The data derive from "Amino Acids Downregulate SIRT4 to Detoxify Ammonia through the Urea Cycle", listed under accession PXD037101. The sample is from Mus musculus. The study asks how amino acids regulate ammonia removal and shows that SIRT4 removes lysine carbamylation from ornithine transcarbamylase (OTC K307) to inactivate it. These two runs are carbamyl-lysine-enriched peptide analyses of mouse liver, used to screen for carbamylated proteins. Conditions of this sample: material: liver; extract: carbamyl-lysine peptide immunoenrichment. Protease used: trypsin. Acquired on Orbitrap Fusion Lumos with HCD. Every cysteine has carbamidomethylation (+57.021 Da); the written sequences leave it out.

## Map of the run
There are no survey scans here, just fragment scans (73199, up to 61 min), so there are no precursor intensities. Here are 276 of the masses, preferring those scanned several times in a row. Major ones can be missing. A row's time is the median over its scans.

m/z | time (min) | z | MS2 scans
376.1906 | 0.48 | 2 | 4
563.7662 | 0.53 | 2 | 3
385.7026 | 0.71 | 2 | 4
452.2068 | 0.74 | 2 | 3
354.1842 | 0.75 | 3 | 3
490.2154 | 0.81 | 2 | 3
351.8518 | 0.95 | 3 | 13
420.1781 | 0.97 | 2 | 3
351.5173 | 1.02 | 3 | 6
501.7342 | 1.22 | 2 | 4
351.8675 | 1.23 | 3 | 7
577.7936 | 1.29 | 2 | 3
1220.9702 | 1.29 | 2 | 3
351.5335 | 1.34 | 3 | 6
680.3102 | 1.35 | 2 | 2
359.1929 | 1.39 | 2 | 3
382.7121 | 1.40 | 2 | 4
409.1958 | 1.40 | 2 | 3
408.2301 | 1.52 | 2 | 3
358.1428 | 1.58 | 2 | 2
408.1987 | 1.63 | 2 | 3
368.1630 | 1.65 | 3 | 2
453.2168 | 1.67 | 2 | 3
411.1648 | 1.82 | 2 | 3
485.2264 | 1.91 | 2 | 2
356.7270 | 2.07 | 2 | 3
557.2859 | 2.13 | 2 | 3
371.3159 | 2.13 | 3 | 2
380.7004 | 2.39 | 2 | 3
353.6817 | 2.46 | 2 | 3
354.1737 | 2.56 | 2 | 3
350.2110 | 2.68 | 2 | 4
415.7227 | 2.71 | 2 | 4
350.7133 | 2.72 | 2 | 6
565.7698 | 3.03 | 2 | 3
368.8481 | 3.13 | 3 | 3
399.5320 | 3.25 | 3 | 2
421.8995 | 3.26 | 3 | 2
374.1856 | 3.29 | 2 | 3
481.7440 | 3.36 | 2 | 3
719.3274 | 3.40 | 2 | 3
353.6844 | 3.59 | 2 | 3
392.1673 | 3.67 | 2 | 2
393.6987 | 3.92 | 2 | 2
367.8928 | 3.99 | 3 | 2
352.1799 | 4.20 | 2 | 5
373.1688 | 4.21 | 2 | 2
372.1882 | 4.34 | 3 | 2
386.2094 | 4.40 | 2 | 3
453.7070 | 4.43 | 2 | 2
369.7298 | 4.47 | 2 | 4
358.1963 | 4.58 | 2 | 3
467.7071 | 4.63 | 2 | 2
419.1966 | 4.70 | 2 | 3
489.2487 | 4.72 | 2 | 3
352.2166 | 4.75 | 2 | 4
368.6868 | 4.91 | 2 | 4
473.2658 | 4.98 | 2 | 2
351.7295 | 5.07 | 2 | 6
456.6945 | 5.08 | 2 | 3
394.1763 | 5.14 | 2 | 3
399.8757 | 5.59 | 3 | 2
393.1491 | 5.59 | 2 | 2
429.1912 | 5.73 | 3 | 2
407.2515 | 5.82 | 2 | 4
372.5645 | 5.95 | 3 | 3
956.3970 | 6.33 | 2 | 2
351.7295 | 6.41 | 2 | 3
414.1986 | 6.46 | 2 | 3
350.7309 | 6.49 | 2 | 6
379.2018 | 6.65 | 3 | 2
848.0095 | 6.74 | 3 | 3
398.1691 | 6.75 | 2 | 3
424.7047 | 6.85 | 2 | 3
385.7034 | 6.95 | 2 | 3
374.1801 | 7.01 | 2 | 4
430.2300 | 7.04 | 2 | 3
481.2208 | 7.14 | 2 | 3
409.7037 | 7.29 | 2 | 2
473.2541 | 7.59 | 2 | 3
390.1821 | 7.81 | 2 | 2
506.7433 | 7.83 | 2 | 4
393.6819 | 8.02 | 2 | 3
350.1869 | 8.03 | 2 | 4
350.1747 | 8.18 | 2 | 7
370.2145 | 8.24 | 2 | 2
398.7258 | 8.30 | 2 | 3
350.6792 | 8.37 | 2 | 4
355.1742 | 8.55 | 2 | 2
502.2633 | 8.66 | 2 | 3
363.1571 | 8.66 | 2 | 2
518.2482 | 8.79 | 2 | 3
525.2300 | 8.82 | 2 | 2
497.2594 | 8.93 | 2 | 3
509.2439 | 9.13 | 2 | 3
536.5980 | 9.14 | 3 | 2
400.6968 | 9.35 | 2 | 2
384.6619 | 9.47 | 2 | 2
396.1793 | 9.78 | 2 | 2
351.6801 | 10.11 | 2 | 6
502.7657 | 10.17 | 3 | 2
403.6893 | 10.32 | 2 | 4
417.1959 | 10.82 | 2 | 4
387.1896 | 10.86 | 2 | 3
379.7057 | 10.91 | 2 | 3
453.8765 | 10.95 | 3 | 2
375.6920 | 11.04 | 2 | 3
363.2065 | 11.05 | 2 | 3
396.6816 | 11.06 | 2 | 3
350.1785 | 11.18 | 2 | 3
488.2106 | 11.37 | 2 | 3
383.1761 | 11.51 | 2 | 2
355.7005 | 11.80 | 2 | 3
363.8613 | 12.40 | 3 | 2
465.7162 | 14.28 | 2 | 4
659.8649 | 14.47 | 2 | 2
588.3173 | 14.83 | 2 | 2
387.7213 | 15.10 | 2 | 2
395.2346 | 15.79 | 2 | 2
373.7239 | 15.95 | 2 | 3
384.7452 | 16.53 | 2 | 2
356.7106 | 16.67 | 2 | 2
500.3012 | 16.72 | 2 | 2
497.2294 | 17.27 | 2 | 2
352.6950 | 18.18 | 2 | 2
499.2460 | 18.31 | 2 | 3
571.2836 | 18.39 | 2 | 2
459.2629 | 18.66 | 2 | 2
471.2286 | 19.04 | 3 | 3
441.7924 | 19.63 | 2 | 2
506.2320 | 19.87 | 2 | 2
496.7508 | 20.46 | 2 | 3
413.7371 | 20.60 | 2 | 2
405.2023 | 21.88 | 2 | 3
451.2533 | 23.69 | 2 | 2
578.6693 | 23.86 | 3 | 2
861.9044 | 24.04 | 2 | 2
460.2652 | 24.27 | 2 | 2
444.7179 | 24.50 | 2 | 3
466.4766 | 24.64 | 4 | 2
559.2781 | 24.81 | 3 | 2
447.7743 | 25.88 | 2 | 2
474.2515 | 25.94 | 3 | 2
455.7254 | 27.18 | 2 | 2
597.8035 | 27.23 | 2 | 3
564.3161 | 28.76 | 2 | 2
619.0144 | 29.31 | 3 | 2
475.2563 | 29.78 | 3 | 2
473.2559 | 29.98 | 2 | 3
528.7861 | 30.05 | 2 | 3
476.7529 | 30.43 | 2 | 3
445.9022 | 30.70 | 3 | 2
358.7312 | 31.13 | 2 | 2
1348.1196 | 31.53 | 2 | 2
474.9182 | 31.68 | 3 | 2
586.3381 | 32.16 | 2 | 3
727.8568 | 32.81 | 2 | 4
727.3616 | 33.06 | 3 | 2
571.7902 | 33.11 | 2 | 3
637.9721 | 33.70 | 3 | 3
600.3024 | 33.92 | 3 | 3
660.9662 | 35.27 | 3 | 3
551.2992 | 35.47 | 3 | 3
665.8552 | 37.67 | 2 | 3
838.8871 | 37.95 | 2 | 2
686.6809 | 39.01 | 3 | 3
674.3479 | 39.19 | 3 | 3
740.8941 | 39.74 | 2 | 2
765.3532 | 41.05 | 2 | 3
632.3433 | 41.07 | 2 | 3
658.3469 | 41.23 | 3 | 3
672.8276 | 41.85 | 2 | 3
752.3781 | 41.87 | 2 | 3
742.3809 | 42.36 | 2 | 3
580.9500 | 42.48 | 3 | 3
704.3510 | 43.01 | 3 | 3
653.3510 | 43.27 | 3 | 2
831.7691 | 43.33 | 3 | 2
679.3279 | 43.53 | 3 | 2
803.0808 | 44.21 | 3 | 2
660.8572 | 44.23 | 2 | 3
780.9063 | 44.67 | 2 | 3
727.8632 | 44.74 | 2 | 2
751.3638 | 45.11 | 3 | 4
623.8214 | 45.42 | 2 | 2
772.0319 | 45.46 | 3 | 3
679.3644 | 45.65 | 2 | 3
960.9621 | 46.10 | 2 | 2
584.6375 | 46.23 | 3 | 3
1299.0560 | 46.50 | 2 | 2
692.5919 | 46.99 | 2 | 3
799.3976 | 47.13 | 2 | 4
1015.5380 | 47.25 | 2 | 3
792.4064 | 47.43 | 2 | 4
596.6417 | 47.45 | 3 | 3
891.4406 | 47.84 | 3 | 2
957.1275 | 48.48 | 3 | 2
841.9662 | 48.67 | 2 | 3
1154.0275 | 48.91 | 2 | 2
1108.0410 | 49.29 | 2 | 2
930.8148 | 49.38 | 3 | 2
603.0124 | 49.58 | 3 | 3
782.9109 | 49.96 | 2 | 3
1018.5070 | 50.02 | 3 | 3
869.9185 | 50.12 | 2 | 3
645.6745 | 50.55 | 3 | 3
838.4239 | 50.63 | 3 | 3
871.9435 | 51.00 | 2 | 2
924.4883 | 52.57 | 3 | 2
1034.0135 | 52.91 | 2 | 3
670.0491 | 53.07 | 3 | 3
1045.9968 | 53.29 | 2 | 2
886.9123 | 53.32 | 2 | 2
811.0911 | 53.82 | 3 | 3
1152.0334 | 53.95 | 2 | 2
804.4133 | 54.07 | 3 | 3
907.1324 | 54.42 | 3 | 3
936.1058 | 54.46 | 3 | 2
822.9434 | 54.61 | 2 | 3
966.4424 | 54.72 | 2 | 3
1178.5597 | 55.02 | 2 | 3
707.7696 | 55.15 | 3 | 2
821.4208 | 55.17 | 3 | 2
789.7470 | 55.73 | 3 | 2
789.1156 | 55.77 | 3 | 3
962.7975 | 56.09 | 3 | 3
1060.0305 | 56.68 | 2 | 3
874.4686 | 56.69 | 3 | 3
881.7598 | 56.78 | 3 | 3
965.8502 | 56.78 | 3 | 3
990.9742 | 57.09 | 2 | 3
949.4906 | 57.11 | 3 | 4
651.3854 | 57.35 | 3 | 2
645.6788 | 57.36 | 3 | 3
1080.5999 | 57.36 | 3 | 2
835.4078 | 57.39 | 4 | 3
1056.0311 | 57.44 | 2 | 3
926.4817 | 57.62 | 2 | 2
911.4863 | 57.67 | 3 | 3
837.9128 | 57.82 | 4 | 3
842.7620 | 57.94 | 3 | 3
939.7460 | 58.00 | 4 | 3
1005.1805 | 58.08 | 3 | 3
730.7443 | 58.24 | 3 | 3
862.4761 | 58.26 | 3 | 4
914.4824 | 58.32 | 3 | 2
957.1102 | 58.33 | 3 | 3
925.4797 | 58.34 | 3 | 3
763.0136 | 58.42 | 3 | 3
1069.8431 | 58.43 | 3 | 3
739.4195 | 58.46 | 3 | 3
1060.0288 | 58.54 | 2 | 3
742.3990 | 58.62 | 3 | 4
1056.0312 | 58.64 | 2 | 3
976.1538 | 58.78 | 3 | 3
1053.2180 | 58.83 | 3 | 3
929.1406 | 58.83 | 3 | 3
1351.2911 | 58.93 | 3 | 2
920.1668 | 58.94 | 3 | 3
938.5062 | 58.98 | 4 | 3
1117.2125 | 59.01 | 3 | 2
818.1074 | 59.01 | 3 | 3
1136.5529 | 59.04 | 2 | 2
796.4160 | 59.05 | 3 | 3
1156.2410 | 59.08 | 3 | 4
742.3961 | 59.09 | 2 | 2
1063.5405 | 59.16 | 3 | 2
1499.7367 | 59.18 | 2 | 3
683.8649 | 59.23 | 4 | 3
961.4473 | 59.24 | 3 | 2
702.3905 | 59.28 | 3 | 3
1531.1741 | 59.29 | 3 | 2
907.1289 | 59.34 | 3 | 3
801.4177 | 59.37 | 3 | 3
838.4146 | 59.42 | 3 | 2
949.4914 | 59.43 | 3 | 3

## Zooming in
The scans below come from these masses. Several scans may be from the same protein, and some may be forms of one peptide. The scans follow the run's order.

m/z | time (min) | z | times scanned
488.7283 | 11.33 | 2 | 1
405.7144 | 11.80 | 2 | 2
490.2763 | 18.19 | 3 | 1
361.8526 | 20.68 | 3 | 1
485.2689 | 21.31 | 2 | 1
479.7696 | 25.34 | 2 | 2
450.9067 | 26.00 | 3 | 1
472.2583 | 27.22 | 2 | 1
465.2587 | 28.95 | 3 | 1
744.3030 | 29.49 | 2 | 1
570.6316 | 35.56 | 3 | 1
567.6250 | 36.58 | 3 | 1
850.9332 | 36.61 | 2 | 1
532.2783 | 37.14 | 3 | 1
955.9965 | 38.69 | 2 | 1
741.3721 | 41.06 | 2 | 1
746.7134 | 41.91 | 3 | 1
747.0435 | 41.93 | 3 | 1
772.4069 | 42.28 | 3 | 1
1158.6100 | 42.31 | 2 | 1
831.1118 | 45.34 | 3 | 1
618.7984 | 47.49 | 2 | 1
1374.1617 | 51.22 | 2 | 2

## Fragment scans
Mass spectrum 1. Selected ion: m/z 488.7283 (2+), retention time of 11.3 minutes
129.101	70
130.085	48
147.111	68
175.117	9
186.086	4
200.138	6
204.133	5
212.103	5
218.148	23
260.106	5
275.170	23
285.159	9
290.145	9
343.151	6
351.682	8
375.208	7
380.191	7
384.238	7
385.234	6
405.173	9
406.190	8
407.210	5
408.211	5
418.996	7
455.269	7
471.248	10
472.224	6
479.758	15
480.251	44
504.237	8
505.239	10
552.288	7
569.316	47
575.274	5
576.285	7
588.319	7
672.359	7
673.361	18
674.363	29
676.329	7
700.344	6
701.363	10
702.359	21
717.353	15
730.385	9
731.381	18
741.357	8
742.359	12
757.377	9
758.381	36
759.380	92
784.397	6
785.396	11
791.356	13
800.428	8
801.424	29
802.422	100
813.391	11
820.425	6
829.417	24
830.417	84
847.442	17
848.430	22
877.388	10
Best candidate: VCENAAQGK, probability 90%
Peaks accounted for:
147.11  y1 +K
204.13  y2 +G
588.32  y6
717.35  y7 +E
877.39  y8 +C
260.11  b2 +VC
129.10  y1-H2O
130.09  y1-NH3
Probably mixed in: RVQANMGAK (2+, m/z 487.76): y2 218.15, y3 275.17, b3 384.24, b4 455.27, b5 569.32, b7 757.38

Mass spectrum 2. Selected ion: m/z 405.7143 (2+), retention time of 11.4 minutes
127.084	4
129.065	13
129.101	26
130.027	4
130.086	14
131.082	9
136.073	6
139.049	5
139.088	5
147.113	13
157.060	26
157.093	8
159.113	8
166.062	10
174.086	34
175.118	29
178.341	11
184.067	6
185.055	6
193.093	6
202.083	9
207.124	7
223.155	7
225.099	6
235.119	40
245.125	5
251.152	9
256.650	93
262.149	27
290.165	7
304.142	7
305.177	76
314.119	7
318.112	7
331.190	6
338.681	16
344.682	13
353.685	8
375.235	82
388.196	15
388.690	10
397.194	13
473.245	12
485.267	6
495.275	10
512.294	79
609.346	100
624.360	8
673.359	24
Best candidate: NSPHLSR, probability 95%
Peaks accounted for:
175.12  y1 +R
262.15  y2 +S
375.24  y3 +L
512.29  y4 +H
256.65  y4²⁺
609.35  y5 +P
305.18  y5²⁺
202.08  b2 +NS
245.13  y2-NH3
185.06  b2-NH3
174.09  a2
207.12  int PH-CO
223.16  int HL-CO
235.12  int PH
251.15  int HL

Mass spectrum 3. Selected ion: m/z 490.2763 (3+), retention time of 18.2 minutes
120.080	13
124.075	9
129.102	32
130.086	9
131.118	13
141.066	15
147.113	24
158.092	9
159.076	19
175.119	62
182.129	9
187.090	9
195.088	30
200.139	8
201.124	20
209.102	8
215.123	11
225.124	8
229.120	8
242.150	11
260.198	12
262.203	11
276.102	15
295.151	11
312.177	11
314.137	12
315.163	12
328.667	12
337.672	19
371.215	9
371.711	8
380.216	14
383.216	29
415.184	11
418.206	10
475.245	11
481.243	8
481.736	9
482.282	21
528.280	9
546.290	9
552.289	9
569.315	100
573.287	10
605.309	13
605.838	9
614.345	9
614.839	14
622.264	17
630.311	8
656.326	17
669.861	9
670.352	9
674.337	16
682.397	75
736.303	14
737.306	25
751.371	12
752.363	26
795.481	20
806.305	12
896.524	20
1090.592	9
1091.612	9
Best candidate: IQHGHTIISVAHR, probability 99%
Peaks accounted for:
175.12  y1 +R
312.18  y2 +H
383.22  y3 +A
482.28  y4 +V
569.32  y5 +S
682.40  y6 +I
795.48  y7 +I
896.52  y8 +T
614.35  y11²⁺ +HGH
242.15  b2 +IQ
573.29  b5 +HGH
674.34  b6 +T
337.67  b6²⁺
158.09  y1-NH3
295.15  y2-NH3
552.29  y5-NH3
669.86  y12-NH3²⁺
225.12  b2-NH3
656.33  b6-H2O
328.67  b6-H2O²⁺
195.09  int HG
201.12  int IS
209.10  int AH

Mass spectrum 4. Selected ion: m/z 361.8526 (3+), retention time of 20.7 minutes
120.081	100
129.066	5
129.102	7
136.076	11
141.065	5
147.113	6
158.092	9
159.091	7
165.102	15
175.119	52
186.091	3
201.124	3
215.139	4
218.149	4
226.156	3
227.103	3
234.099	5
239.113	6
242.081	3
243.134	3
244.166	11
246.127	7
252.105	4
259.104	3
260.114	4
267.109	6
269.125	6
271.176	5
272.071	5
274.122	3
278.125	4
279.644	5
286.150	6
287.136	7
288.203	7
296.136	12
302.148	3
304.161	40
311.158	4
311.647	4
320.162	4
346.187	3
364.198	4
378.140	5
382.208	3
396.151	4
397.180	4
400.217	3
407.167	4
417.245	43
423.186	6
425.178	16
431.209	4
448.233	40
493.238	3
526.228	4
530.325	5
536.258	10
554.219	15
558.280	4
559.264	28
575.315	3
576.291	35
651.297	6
Best candidate: GTHEELLER, probability 99%
Peaks accounted for:
175.12  y1 +R
304.16  y2 +E
417.25  y3 +L
530.33  y4 +L
296.14  b3 +GTH
425.18  b4 +E
554.22  b5 +E
158.09  y1-NH3
286.15  y2-H2O
287.14  y2-NH3
400.22  y3-NH3
141.07  b2-H2O
278.13  b3-H2O
407.17  b4-H2O
397.18  a4
526.23  a5
378.14  int HEE-H2O
396.15  int HEE

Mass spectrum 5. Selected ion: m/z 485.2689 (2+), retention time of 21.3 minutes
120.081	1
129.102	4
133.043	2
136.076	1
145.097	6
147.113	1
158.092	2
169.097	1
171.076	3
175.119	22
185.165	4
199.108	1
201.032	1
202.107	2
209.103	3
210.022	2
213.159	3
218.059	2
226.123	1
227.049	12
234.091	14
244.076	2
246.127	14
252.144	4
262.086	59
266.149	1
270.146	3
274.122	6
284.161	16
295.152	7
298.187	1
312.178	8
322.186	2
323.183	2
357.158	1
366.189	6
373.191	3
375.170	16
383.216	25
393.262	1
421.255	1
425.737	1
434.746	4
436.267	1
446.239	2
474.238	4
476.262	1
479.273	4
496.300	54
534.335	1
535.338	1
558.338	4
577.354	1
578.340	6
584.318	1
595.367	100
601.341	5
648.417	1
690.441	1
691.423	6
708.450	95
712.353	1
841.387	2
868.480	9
Best candidate: TCIVIAHR, probability 99%
Peaks accounted for:
175.12  y1 +R
312.18  y2 +H
383.22  y3 +A
496.30  y4 +I
595.37  y5 +V
298.19  y5²⁺
708.45  y6 +I
868.48  y7 +C
434.75  y7²⁺
262.09  b2 +TC
375.17  b3 +I
474.24  b4 +V
158.09  y1-NH3
295.15  y2-NH3
366.19  y3-NH3
479.27  y4-NH3
578.34  y5-NH3
691.42  y6-NH3
244.08  b2-H2O
357.16  b3-H2O
234.09  a2
476.26  precursor-H2O²⁺
185.17  int IV-CO
209.10  int AH
213.16  int IV
246.13  int CI-CO
274.12  int CI
322.19  int IAH
373.19  int CIV
421.26  int VIAH
133.04  Imm-C(cam)

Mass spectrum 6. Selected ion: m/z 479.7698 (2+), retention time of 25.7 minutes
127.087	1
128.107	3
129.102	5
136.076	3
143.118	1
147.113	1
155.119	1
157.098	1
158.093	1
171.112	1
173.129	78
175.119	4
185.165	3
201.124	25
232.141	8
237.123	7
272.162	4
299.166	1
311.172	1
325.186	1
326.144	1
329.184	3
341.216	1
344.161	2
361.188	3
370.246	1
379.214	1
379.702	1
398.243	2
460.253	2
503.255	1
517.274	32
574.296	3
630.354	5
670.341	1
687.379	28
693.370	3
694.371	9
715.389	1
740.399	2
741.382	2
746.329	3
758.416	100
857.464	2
Best candidate: TVAGIGVEGR, probability 99%
Peaks accounted for:
175.12  y1 +R
232.14  y2 +G
361.19  y3 +E
460.25  y4 +V
517.27  y5 +G
630.35  y6 +I
687.38  y7 +G
758.42  y8 +A
201.12  b2 +TV
272.16  b3 +A
329.18  b4 +G
158.09  y1-NH3
344.16  y3-NH3
740.40  y8-H2O
311.17  b4-H2O
173.13  a2
129.10  int GV-CO
143.12  int VA-CO
157.10  int GV
171.11  int VA

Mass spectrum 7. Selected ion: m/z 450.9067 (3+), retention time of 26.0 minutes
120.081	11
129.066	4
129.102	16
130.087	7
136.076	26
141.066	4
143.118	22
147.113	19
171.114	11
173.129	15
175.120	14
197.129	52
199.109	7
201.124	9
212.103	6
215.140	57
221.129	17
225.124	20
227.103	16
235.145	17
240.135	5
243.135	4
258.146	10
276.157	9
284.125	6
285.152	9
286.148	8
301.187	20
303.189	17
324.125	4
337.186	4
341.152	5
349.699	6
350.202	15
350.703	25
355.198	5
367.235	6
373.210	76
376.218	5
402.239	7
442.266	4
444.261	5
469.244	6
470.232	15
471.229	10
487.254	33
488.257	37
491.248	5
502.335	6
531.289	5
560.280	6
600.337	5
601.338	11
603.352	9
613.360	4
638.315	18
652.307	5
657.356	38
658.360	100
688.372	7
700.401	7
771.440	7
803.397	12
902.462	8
Best candidate: TFSLVDKEQQR, probability 90%
Peaks accounted for:
175.12  y1 +R
560.28  y4 +EQQ
688.37  y5 +K
803.40  y6 +D
902.46  y7 +V
286.15  y2-NH3
221.13  a2
120.08  Imm-F
Probably mixed in: ELGLNPEK (2+, m/z 450.25): y1 147.11, b2 243.14, y2 276.16, y3 373.21, y4 487.25, y5 600.34, y6 657.36

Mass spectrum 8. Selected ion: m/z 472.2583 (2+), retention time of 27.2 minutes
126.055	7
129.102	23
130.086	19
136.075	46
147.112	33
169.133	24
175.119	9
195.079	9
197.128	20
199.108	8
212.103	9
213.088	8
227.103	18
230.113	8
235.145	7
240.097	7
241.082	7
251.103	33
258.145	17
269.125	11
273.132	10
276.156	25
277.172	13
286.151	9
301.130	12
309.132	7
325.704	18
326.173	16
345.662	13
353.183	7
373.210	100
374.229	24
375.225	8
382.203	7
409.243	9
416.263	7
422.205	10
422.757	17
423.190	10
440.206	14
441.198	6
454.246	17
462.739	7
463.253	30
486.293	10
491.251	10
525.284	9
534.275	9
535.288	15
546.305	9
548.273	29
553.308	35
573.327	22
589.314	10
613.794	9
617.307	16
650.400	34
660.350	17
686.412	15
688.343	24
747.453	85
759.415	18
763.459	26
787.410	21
Best candidate: QELSIPEK, probability 99%
Peaks accounted for:
147.11  y1 +K
276.16  y2 +E
373.21  y3 +P
486.29  y4 +I
573.33  y5 +S
686.41  y6 +L
129.10  y1-H2O
130.09  y1-NH3
258.15  y2-H2O
240.10  b2-H2O
241.08  b2-NH3
353.18  b3-H2O
441.20  b4-NH3
230.11  a2
463.25  precursor-H2O²⁺
Probably mixed in: ERPAYAVHGNMLHYVK (4+, m/z 471.99): b2 286.15, y3 409.24, b4 454.25, y4 546.31, b5 617.31, b6 688.34, b7 787.41

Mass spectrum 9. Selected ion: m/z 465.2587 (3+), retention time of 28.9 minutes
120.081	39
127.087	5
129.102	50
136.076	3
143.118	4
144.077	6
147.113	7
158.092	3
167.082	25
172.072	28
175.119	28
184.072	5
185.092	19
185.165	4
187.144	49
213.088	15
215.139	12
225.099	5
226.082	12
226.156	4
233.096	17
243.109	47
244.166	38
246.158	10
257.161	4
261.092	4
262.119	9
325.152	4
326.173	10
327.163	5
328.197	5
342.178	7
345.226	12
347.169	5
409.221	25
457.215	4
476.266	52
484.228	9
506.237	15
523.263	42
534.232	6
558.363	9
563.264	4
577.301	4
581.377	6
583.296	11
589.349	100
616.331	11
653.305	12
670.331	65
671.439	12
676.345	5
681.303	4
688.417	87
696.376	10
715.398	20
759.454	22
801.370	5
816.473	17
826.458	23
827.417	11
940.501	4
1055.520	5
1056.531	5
Best candidate: LKPDIMIVHGDR, probability 90%
Peaks accounted for:
175.12  y1 +R
347.17  y3 +GD
484.23  y4 +H
583.30  y5 +V
696.38  y6 +I
827.42  y7 +M
940.50  y8 +I
1055.52  y9 +D
158.09  y1-NH3
1056.53  y9 iso1
Probably mixed in: NGAVIMAVR (2+, m/z 465.76): b2 172.07, b3 243.11, b4 342.18, y3 345.23, y4 476.27, y5 589.35, y6 688.42, y7 759.45, y8 816.47

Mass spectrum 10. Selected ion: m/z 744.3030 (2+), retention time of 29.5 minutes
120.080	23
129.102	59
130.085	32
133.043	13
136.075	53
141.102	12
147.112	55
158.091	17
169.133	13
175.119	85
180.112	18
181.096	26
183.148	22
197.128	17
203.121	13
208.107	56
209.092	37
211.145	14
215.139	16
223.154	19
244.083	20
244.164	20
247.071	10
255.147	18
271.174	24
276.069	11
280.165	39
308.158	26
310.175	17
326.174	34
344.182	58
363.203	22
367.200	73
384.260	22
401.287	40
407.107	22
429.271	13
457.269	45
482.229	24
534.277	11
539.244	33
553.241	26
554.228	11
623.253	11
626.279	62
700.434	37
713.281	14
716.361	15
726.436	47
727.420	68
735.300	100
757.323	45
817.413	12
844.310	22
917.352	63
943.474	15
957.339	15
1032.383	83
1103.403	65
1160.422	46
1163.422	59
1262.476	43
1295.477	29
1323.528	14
Best candidate: QPVMDCMSGDGYK, probability 99%
Peaks accounted for:
147.11  y1 +K
310.18  y2 +Y
367.20  y3 +G
482.23  y4 +D
539.24  y5 +G
626.28  y6 +S
757.32  y7 +M
917.35  y8 +C
1032.38  y9 +D
1163.42  y10 +M
1262.48  y11 +V
129.10  y1-H2O
130.09  y1-NH3
208.11  b2-H2O
209.09  b2-NH3
308.16  b3-NH3
553.24  b5-H2O
554.23  b5-NH3
713.28  b6-H2O
844.31  b7-H2O
1103.40  b10-H2O
1160.42  b11-H2O
735.30  precursor-H2O²⁺
169.13  int PV-CO
197.13  int PV
407.11  int MDC
133.04  Imm-C(cam)
136.08  Imm-Y

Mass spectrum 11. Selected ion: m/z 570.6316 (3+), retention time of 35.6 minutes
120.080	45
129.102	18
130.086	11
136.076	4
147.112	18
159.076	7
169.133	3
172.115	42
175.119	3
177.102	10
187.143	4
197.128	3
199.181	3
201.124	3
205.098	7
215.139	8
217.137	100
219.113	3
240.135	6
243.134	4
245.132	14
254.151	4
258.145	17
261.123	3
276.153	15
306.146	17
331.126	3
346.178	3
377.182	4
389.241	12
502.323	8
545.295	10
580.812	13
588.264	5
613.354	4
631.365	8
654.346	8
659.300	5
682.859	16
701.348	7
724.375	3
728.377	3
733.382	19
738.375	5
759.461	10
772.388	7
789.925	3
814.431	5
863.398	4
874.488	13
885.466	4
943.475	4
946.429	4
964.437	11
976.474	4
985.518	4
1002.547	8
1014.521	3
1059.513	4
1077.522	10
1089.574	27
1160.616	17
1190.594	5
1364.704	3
Best candidate: MLTGFASQDKEILEK, probability 99%
Peaks accounted for:
147.11  y1 +K
276.15  y2 +E
389.24  y3 +L
502.32  y4 +I
631.37  y5 +E
759.46  y6 +K
874.49  y7 +D
1002.55  y8 +Q
1089.57  y9 +S
545.30  y9²⁺
1160.62  y10 +A
580.81  y10²⁺
654.35  y11²⁺ +F
1364.70  y12 +G
682.86  y12²⁺
733.38  y13²⁺ +T
789.93  y14²⁺ +L
245.13  b2 +ML
346.18  b3 +T
129.10  y1-H2O
130.09  y1-NH3
258.15  y2-H2O
613.35  y5-H2O
985.52  y8-NH3
724.38  y13-H2O²⁺
217.14  a2
159.08  int TG
177.10  int GF-CO
187.14  int LT-CO
197.13  int LT-H2O
205.10  int GF
215.14  int LT
219.11  int FA
243.13  int EI
306.15  int TGF
331.13  int SQD
377.18  int TGFA
120.08  Imm-F

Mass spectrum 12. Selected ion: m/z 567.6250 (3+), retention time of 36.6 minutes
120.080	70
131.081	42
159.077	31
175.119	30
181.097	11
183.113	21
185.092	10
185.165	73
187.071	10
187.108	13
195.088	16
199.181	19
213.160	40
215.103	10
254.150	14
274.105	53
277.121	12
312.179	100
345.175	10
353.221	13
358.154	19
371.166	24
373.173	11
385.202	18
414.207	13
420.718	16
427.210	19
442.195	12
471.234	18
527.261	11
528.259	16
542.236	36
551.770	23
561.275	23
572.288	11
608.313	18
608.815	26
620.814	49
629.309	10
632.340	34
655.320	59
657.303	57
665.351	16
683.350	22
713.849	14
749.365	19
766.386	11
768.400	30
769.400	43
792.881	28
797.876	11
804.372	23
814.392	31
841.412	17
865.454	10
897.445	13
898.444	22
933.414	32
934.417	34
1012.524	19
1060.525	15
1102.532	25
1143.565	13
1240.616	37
Best candidate: SADVIIGFEHGTAVER, probability 99%
Peaks accounted for:
175.12  y1 +R
632.34  y6
769.40  y7 +H
385.20  y7²⁺
898.44  y8 +E
1102.53  y10 +GF
551.77  y10²⁺
608.31  y11²⁺ +I
159.08  b2 +SA
274.11  b3 +D
373.17  b4 +V
131.08  a2
345.18  a4
120.08  Imm-F
608.82  y11²⁺ iso1

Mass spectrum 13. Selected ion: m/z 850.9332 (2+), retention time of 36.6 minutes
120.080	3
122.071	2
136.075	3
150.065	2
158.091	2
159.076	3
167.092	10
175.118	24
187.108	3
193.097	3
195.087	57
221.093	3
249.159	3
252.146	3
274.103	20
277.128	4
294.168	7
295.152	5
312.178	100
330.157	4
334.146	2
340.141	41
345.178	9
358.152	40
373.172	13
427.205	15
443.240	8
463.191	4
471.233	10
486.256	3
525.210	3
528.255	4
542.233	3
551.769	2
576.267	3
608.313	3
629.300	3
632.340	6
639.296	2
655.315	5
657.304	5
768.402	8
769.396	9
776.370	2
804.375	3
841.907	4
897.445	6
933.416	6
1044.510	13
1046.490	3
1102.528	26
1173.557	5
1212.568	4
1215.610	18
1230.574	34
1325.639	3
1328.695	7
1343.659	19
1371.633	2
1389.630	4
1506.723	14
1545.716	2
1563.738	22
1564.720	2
The same neutral mass as scan 12, at another charge and at about the same time. The peaks in common include scan 12's b3, b4, y1, y6, y7, y10, y10²⁺ and y11²⁺.
Best candidate: SADVIIGFEHGTAVER, probability 99%
Peaks accounted for:
175.12  y1 +R
632.34  y6
769.40  y7 +H
1102.53  y10 +GFE
551.77  y10²⁺
1215.61  y11 +I
608.31  y11²⁺
1328.70  y12 +I
159.08  b2 +SA
274.10  b3 +D
373.17  b4 +V
486.26  b5 +I
158.09  y1-NH3
345.18  a4
120.08  Imm-F

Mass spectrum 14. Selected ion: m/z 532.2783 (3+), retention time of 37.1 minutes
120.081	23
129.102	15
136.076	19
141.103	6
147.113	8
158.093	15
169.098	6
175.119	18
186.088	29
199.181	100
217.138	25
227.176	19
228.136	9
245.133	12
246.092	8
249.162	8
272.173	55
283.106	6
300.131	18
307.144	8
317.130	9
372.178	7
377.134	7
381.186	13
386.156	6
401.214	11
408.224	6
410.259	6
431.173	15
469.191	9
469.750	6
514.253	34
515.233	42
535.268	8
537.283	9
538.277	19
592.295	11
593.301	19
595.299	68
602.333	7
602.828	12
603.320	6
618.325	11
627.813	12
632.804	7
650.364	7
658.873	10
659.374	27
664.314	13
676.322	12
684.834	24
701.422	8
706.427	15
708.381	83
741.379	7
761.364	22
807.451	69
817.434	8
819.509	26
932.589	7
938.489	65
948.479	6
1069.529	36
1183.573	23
Best candidate: LINANMMVLGHEPR, probability 99%
Peaks accounted for:
175.12  y1 +R
272.17  y2 +P
401.21  y3 +E
538.28  y4 +H
595.30  y5 +G
708.38  y6 +L
807.45  y7 +V
938.49  y8 +M
469.75  y8²⁺
1069.53  y9 +M
535.27  y9²⁺
1183.57  y10 +N
592.30  y10²⁺
627.81  y11²⁺ +A
684.83  y12²⁺ +N
741.38  y13²⁺ +I
227.18  b2 +LI
158.09  y1-NH3
676.32  y12-NH3²⁺
199.18  a2
186.09  int NA
228.14  int IN
246.09  int NM
300.13  int NAN
317.13  int ANM
377.13  int NMM
431.17  int NANM

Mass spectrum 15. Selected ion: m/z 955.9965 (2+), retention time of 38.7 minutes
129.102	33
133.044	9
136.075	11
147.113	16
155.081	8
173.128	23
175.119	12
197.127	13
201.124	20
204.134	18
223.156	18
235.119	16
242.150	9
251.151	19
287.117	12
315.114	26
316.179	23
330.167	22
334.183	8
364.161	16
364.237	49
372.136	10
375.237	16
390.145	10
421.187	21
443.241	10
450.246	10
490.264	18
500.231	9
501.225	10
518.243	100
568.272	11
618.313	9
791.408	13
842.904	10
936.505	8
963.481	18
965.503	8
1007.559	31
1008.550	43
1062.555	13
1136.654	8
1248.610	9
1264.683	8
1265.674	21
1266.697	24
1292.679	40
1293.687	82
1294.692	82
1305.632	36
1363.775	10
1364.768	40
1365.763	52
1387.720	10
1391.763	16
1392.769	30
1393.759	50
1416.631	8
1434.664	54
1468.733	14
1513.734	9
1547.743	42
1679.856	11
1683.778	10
Best candidate: ILHIEGGEVSGTIDDSIR, probability 99%
Peaks accounted for:
175.12  y1 +R
375.24  y3 +SI
490.26  y4 +D
963.48  y9
1062.56  y10 +V
1248.61  y12 +GE
1305.63  y13 +G
1434.66  y14 +E
1547.74  y15 +I
842.90  y16²⁺ +H
364.24  b3 +ILH

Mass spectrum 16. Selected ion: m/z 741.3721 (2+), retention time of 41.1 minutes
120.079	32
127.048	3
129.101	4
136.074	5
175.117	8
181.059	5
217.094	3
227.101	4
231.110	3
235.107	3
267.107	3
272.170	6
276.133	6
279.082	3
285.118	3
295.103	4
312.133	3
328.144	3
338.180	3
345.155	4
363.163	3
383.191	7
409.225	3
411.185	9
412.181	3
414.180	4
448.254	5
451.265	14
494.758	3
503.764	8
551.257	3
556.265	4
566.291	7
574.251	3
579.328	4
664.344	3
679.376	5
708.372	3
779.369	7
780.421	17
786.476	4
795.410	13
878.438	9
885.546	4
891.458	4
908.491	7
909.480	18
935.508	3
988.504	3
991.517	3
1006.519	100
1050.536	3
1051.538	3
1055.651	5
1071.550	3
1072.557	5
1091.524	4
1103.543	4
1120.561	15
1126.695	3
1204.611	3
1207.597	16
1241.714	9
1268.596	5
Best candidate: [-17.0265]-QADLYISEGLHPR, probability 90%
Peaks accounted for:
175.12  y1 +R
272.17  y2 +P
409.23  y3 +H
579.33  y5 +GL
708.37  y6 +E
795.41  y7 +S
908.49  y8 +I
1071.55  y9 +Y
411.19  b4
574.25  b5 +Y
891.46  y8-NH3
383.19  a4
136.07  Imm-Y
Probably mixed in: GAFSNPETLDLYR (2+, m/z 741.87): b3 276.13, y2 338.18, b4 363.16, y3 451.27, y4 566.29, y5 679.38, y6 780.42, y8 1006.52, y9 1120.56

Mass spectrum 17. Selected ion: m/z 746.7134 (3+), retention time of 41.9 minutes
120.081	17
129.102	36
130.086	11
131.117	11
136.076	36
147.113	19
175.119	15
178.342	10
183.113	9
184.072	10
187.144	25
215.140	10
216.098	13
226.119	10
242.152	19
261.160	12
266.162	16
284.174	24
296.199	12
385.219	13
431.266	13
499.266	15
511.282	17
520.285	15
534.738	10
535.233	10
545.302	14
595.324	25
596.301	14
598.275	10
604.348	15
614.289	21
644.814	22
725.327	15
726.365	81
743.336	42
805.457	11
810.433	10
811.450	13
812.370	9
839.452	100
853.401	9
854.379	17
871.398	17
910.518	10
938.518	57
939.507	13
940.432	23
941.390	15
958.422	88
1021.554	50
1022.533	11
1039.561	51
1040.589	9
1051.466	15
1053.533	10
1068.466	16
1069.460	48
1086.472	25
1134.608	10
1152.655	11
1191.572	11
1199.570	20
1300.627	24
Best candidate: KGVYFMLVTLQSQEDNTHK, probability 99%
Peaks accounted for:
147.11  y1 +K
284.17  y2 +H
385.22  y3 +T
499.27  y4 +N
614.29  y5 +D
743.34  y6 +E
871.40  y7 +Q
958.42  y8 +S
1086.47  y9 +Q
1199.57  y10 +L
1300.63  y11 +T
595.32  b5
726.37  b6 +M
839.45  b7 +L
938.52  b8 +V
1039.56  b9 +T
520.29  b9²⁺
1152.66  b10 +L
129.10  y1-H2O
130.09  y1-NH3
266.16  y2-H2O
725.33  y6-H2O
854.38  y7-NH3
941.39  y8-NH3
1068.47  y9-H2O
1069.46  y9-NH3
534.74  y9-H2O²⁺
535.23  y9-NH3²⁺
1021.55  b9-H2O
1022.53  b9-NH3
511.28  b9-H2O²⁺
811.45  a7
910.52  a8
187.14  int TL-CO
215.14  int TL
216.10  int QS
242.15  int LQ
120.08  Imm-F
136.08  Imm-Y

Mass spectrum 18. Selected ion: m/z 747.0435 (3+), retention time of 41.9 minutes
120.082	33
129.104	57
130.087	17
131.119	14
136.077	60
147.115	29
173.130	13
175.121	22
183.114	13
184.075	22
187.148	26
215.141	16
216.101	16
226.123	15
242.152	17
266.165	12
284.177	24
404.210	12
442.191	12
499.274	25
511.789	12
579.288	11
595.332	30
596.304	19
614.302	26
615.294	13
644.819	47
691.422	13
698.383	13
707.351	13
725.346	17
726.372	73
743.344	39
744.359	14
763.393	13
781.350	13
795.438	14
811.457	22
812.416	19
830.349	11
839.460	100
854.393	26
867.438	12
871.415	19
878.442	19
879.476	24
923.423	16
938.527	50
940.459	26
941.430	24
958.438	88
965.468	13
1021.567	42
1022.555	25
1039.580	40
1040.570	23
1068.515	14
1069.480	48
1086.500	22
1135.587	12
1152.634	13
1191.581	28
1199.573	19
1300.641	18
Best candidate: KGVYFMLVTLQSQEDNTHK selected as M+1, probability 99%
Peaks accounted for:
147.12  y1 +K
284.18  y2 +H
499.27  y4 +NT
614.30  y5 +D
743.34  y6 +E
871.42  y7 +Q
958.44  y8 +S
1086.50  y9 +Q
1199.57  y10 +L
1300.64  y11 +T
595.33  b5
726.37  b6 +M
839.46  b7 +L
938.53  b8 +V
1039.58  b9 +T
129.10  y1-H2O
130.09  y1-NH3
266.17  y2-H2O
1069.48  y9-NH3
1021.57  b9-H2O
1022.56  b9-NH3
511.79  b9-NH3²⁺
698.38  a6
187.15  int TL-CO
215.14  int TL
216.10  int QS
242.15  int LQ
120.08  Imm-F
136.08  Imm-Y

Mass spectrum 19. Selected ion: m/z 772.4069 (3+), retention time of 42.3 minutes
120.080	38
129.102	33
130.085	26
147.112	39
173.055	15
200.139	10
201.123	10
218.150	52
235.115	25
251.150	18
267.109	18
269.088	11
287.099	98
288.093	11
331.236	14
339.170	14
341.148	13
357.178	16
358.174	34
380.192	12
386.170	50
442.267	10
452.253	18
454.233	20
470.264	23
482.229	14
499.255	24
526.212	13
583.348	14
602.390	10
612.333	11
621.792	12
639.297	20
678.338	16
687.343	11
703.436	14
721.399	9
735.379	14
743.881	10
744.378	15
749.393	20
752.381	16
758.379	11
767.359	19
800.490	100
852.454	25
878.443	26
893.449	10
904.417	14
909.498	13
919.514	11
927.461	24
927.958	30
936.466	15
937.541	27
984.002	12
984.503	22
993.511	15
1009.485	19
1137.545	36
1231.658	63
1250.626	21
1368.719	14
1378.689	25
Best candidate: DGNVLLHEMQIQHPTASLIAK, probability 65%; or DGNVLLHEMQIQHPTASIIAK, probability 25%
The I/L forms fit the peaks equally well.
Peaks accounted for under the best match:
147.11  y1 +K
218.15  y2 +A
331.24  y3 +I
602.39  y6 +ASL
703.44  y7 +T
800.49  y8 +P
937.54  y9 +H
852.45  y15²⁺
173.06  b2 +DG
287.10  b3 +N
386.17  b4 +V
499.26  b5 +L
612.33  b6 +L
749.39  b7 +H
878.44  b8 +E
1009.49  b9 +M
1137.55  b10 +Q
1250.63  b11 +I
1378.69  b12 +Q
758.38  b13²⁺ +H
936.47  b17²⁺
129.10  y1-H2O
130.09  y1-NH3
200.14  y2-H2O
201.12  y2-NH3
269.09  b3-H2O
482.23  b5-NH3
927.46  b17-H2O²⁺
927.96  b17-NH3²⁺
984.00  b18-H2O²⁺
984.50  b18-NH3²⁺
358.17  a4
721.40  a7
251.15  int LH
267.11  int HE
357.18  int PTAS
380.19  int LHE
470.26  int PTASL
526.21  int HEMQ
583.35  int PTASLI

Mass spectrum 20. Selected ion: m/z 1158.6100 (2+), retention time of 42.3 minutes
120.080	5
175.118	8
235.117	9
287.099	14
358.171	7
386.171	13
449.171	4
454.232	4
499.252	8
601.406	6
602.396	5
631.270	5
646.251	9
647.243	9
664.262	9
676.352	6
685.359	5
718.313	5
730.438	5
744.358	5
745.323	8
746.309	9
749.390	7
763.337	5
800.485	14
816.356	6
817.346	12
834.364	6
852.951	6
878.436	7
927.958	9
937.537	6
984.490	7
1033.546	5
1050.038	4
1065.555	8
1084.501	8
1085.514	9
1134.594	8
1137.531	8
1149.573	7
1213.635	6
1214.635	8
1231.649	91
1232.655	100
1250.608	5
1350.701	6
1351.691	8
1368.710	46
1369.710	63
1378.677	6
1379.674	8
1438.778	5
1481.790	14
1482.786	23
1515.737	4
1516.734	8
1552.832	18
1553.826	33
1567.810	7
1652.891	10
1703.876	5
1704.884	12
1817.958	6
Best candidate: DGNVLLHEMQIQ[+0.9840]HPTASLIAK, probability 95%
Peaks accounted for:
602.40  y6
800.49  y8 +PT
937.54  y9 +H
1438.78  y13
1567.81  y14 +E
1704.88  y15 +H
852.95  y15²⁺
1817.96  y16 +L
287.10  b3 +DGN
386.17  b4 +V
499.25  b5 +L
749.39  b7 +LH
878.44  b8 +E
1137.53  b10 +MQ
1250.61  b11 +I
1379.67  b12 +Q[+0.9840]
1516.73  b13 +H
1050.04  b19²⁺
927.96  b17-H2O²⁺
984.49  b18-H2O²⁺
358.17  a4

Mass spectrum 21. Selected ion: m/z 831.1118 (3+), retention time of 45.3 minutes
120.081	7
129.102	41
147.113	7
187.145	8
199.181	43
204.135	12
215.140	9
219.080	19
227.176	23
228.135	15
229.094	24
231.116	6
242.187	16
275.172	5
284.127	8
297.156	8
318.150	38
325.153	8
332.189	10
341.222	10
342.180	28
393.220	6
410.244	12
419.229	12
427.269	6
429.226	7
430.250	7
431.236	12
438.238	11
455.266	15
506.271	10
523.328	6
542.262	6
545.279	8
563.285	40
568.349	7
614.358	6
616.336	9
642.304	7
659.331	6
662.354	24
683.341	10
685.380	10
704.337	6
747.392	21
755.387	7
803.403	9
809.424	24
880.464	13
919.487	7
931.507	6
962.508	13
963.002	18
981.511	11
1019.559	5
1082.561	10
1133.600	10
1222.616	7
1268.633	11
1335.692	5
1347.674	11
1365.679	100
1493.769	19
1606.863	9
Best candidate: ILNNLSMVIKPGETTAFVGSSGAGK, probability 99%
Peaks accounted for:
147.11  y1 +K
204.14  y2 +G
275.17  y3 +A
419.23  y5 +SG
506.27  y6 +S
563.29  y7 +G
662.35  y8 +V
809.42  y9 +F
880.46  y10 +A
981.51  y11 +T
1082.56  y12 +T
1268.63  y14 +GE
1365.68  y15 +P
683.34  y15²⁺
1493.77  y16 +K
747.39  y16²⁺
1606.86  y17 +I
962.51  y20²⁺ +SMV
227.18  b2 +IL
341.22  b3 +N
455.27  b4 +N
568.35  b5 +L
129.10  y1-H2O
545.28  y7-H2O
1347.67  y15-H2O
438.24  b4-NH3
199.18  a2
427.27  a4
219.08  int SM
228.14  int LN
229.09  int NN
242.19  int IK
284.13  int PGE
318.15  int SMV
342.18  int LNN
431.24  int LSMV
120.08  Imm-F
963.00  y20²⁺ iso1

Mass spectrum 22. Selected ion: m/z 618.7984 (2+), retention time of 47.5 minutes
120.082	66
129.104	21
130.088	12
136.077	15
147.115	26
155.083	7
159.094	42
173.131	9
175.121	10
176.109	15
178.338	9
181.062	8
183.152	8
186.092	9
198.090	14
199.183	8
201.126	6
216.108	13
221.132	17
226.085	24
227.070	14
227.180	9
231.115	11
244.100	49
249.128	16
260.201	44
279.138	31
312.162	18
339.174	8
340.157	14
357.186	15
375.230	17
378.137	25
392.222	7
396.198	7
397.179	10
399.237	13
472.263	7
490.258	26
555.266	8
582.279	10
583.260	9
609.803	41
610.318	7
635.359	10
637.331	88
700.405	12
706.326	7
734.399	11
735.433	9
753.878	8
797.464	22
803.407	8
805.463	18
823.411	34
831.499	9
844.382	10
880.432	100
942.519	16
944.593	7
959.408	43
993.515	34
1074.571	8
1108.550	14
Best candidate: QDIGWFDDLK, probability 99%
Peaks accounted for:
147.12  y1 +K
260.20  y2 +L
375.23  y3 +D
490.26  y4 +D
637.33  y5 +F
823.41  y6 +W
880.43  y7 +G
993.52  y8 +I
1108.55  y9 +D
357.19  b3 +QDI
129.10  y1-H2O
130.09  y1-NH3
226.09  b2-H2O
227.07  b2-NH3
339.17  b3-H2O
340.16  b3-NH3
396.20  b4-H2O
397.18  b4-NH3
582.28  b5-H2O
583.26  b5-NH3
844.38  b7-H2O
959.41  b8-H2O
609.80  precursor-H2O²⁺
378.14  int FDD
120.08  Imm-F
159.09  Imm-W

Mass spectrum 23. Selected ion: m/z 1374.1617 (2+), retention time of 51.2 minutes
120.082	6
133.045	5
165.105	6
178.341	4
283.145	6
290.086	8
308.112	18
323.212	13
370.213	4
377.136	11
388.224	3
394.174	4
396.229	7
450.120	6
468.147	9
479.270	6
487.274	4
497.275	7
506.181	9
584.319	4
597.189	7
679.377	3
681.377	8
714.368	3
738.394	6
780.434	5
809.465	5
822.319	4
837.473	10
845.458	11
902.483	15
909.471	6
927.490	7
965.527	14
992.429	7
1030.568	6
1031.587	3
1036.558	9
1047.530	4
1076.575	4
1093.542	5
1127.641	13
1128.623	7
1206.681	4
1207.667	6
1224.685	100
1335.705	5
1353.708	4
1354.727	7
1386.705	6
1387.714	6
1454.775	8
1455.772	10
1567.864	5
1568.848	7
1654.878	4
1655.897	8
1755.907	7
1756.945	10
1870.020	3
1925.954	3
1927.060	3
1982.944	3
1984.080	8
Best candidate: FCCEPAGGLTSLTEPPKGPGFGVQAGL, probability 99%
Peaks accounted for:
388.22  y4
845.46  y9
902.48  y10 +G
1030.57  y11 +K
1127.64  y12 +P
1224.69  y13 +P
1353.71  y14 +E
1454.78  y15 +T
1567.86  y16 +L
1654.88  y17 +S
1755.91  y18 +T
308.11  b2 +FC
468.15  b3 +C
597.19  b4 +E
370.21  y4-H2O
1207.67  y13-NH3
1335.71  y14-H2O
450.12  b3-H2O
1982.94  b19-NH3
283.15  int PAGG
290.09  int CE
323.21  int PPK
396.23  int PAGGL
497.28  int PAGGLT
120.08  Imm-F
133.05  Imm-C(cam)
1455.77  y15 iso1

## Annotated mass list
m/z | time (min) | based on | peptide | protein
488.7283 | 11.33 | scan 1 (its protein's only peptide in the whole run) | VCENAAQGK | Cdh5 (rests on one peptide)
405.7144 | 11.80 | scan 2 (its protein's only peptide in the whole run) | NSPHLSR | Hip1r (rests on one peptide)
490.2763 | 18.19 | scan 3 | IQHGHTIISVAHR | Abcb11
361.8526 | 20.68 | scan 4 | GTHEELLER | Abcb11
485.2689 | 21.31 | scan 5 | TCIVIAHR | Abcb11 (or a close relative)
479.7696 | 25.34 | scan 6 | TVAGIGVEGR | Abcb11
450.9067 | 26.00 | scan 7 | TFSLVDKEQQR | Abcb11
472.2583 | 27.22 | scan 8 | QELSIPEK | Abcb11
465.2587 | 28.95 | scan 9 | LKPDIMIVHGDR | Gne
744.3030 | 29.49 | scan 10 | QPVMDCMSGDGYK | Abcb11
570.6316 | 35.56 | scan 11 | MLTGFASQDKEILEK | Abcb11
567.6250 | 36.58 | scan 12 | SADVIIGFEHGTAVER | Abcb11
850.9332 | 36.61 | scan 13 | SADVIIGFEHGTAVER | Abcb11
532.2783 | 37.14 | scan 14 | LINANMMVLGHEPR | Psmd14
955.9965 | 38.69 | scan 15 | ILHIEGGEVSGTIDDSIR | Gne
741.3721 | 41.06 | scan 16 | [-17.0265]-QADLYISEGLHPR | Cct6a (or a close relative)
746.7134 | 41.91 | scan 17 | KGVYFMLVTLQSQEDNTHK | Abcb11
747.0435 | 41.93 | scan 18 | KGVYFMLVTLQSQEDNTHK selected as M+1 | Abcb11
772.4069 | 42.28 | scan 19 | DGNVLLHEMQIQHPTASLIAK (I or L uncertain) | Cct6a (or a close relative)
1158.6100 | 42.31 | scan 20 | DGNVLLHEMQIQ[+0.9840]HPTASLIAK | Cct6a (or a close relative)
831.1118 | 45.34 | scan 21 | ILNNLSMVIKPGETTAFVGSSGAGK | Abcb11
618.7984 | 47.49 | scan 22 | QDIGWFDDLK | Abcb11
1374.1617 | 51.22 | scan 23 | FCCEPAGGLTSLTEPPKGPGFGVQAGL | Ndufv2

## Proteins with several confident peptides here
- Scans 3, 4, 5, 6, 7, 8, 10, 11, 12, 13, 17, 18, 21 and 22: 12 peptides of Bile salt export pump (Abcb11, Q9QY30). These scans cover residues 98-105, 400-412, 437-461, 604-616, 622-665, 782-792, 842-851, 921-935, 949-958 and 1269-1276 of its 1321 residues. 1 of the peptides could also come from a close relative.
- Scans 9 and 15: 2 peptides of Bifunctional UDP-N-acetylglucosamine 2-epimerase/N-acetylmannosamine kinase (Gne, Q91WG8). These scans cover residues 102-113 and 130-147 of its 722 residues.
- Scans 16, 19 and 20: 2 peptides of T-complex protein 1 subunit zeta (Cct6a, P80317). These scans cover residues 59-79 and 105-117 of its 531 residues. Each could also come from a close relative.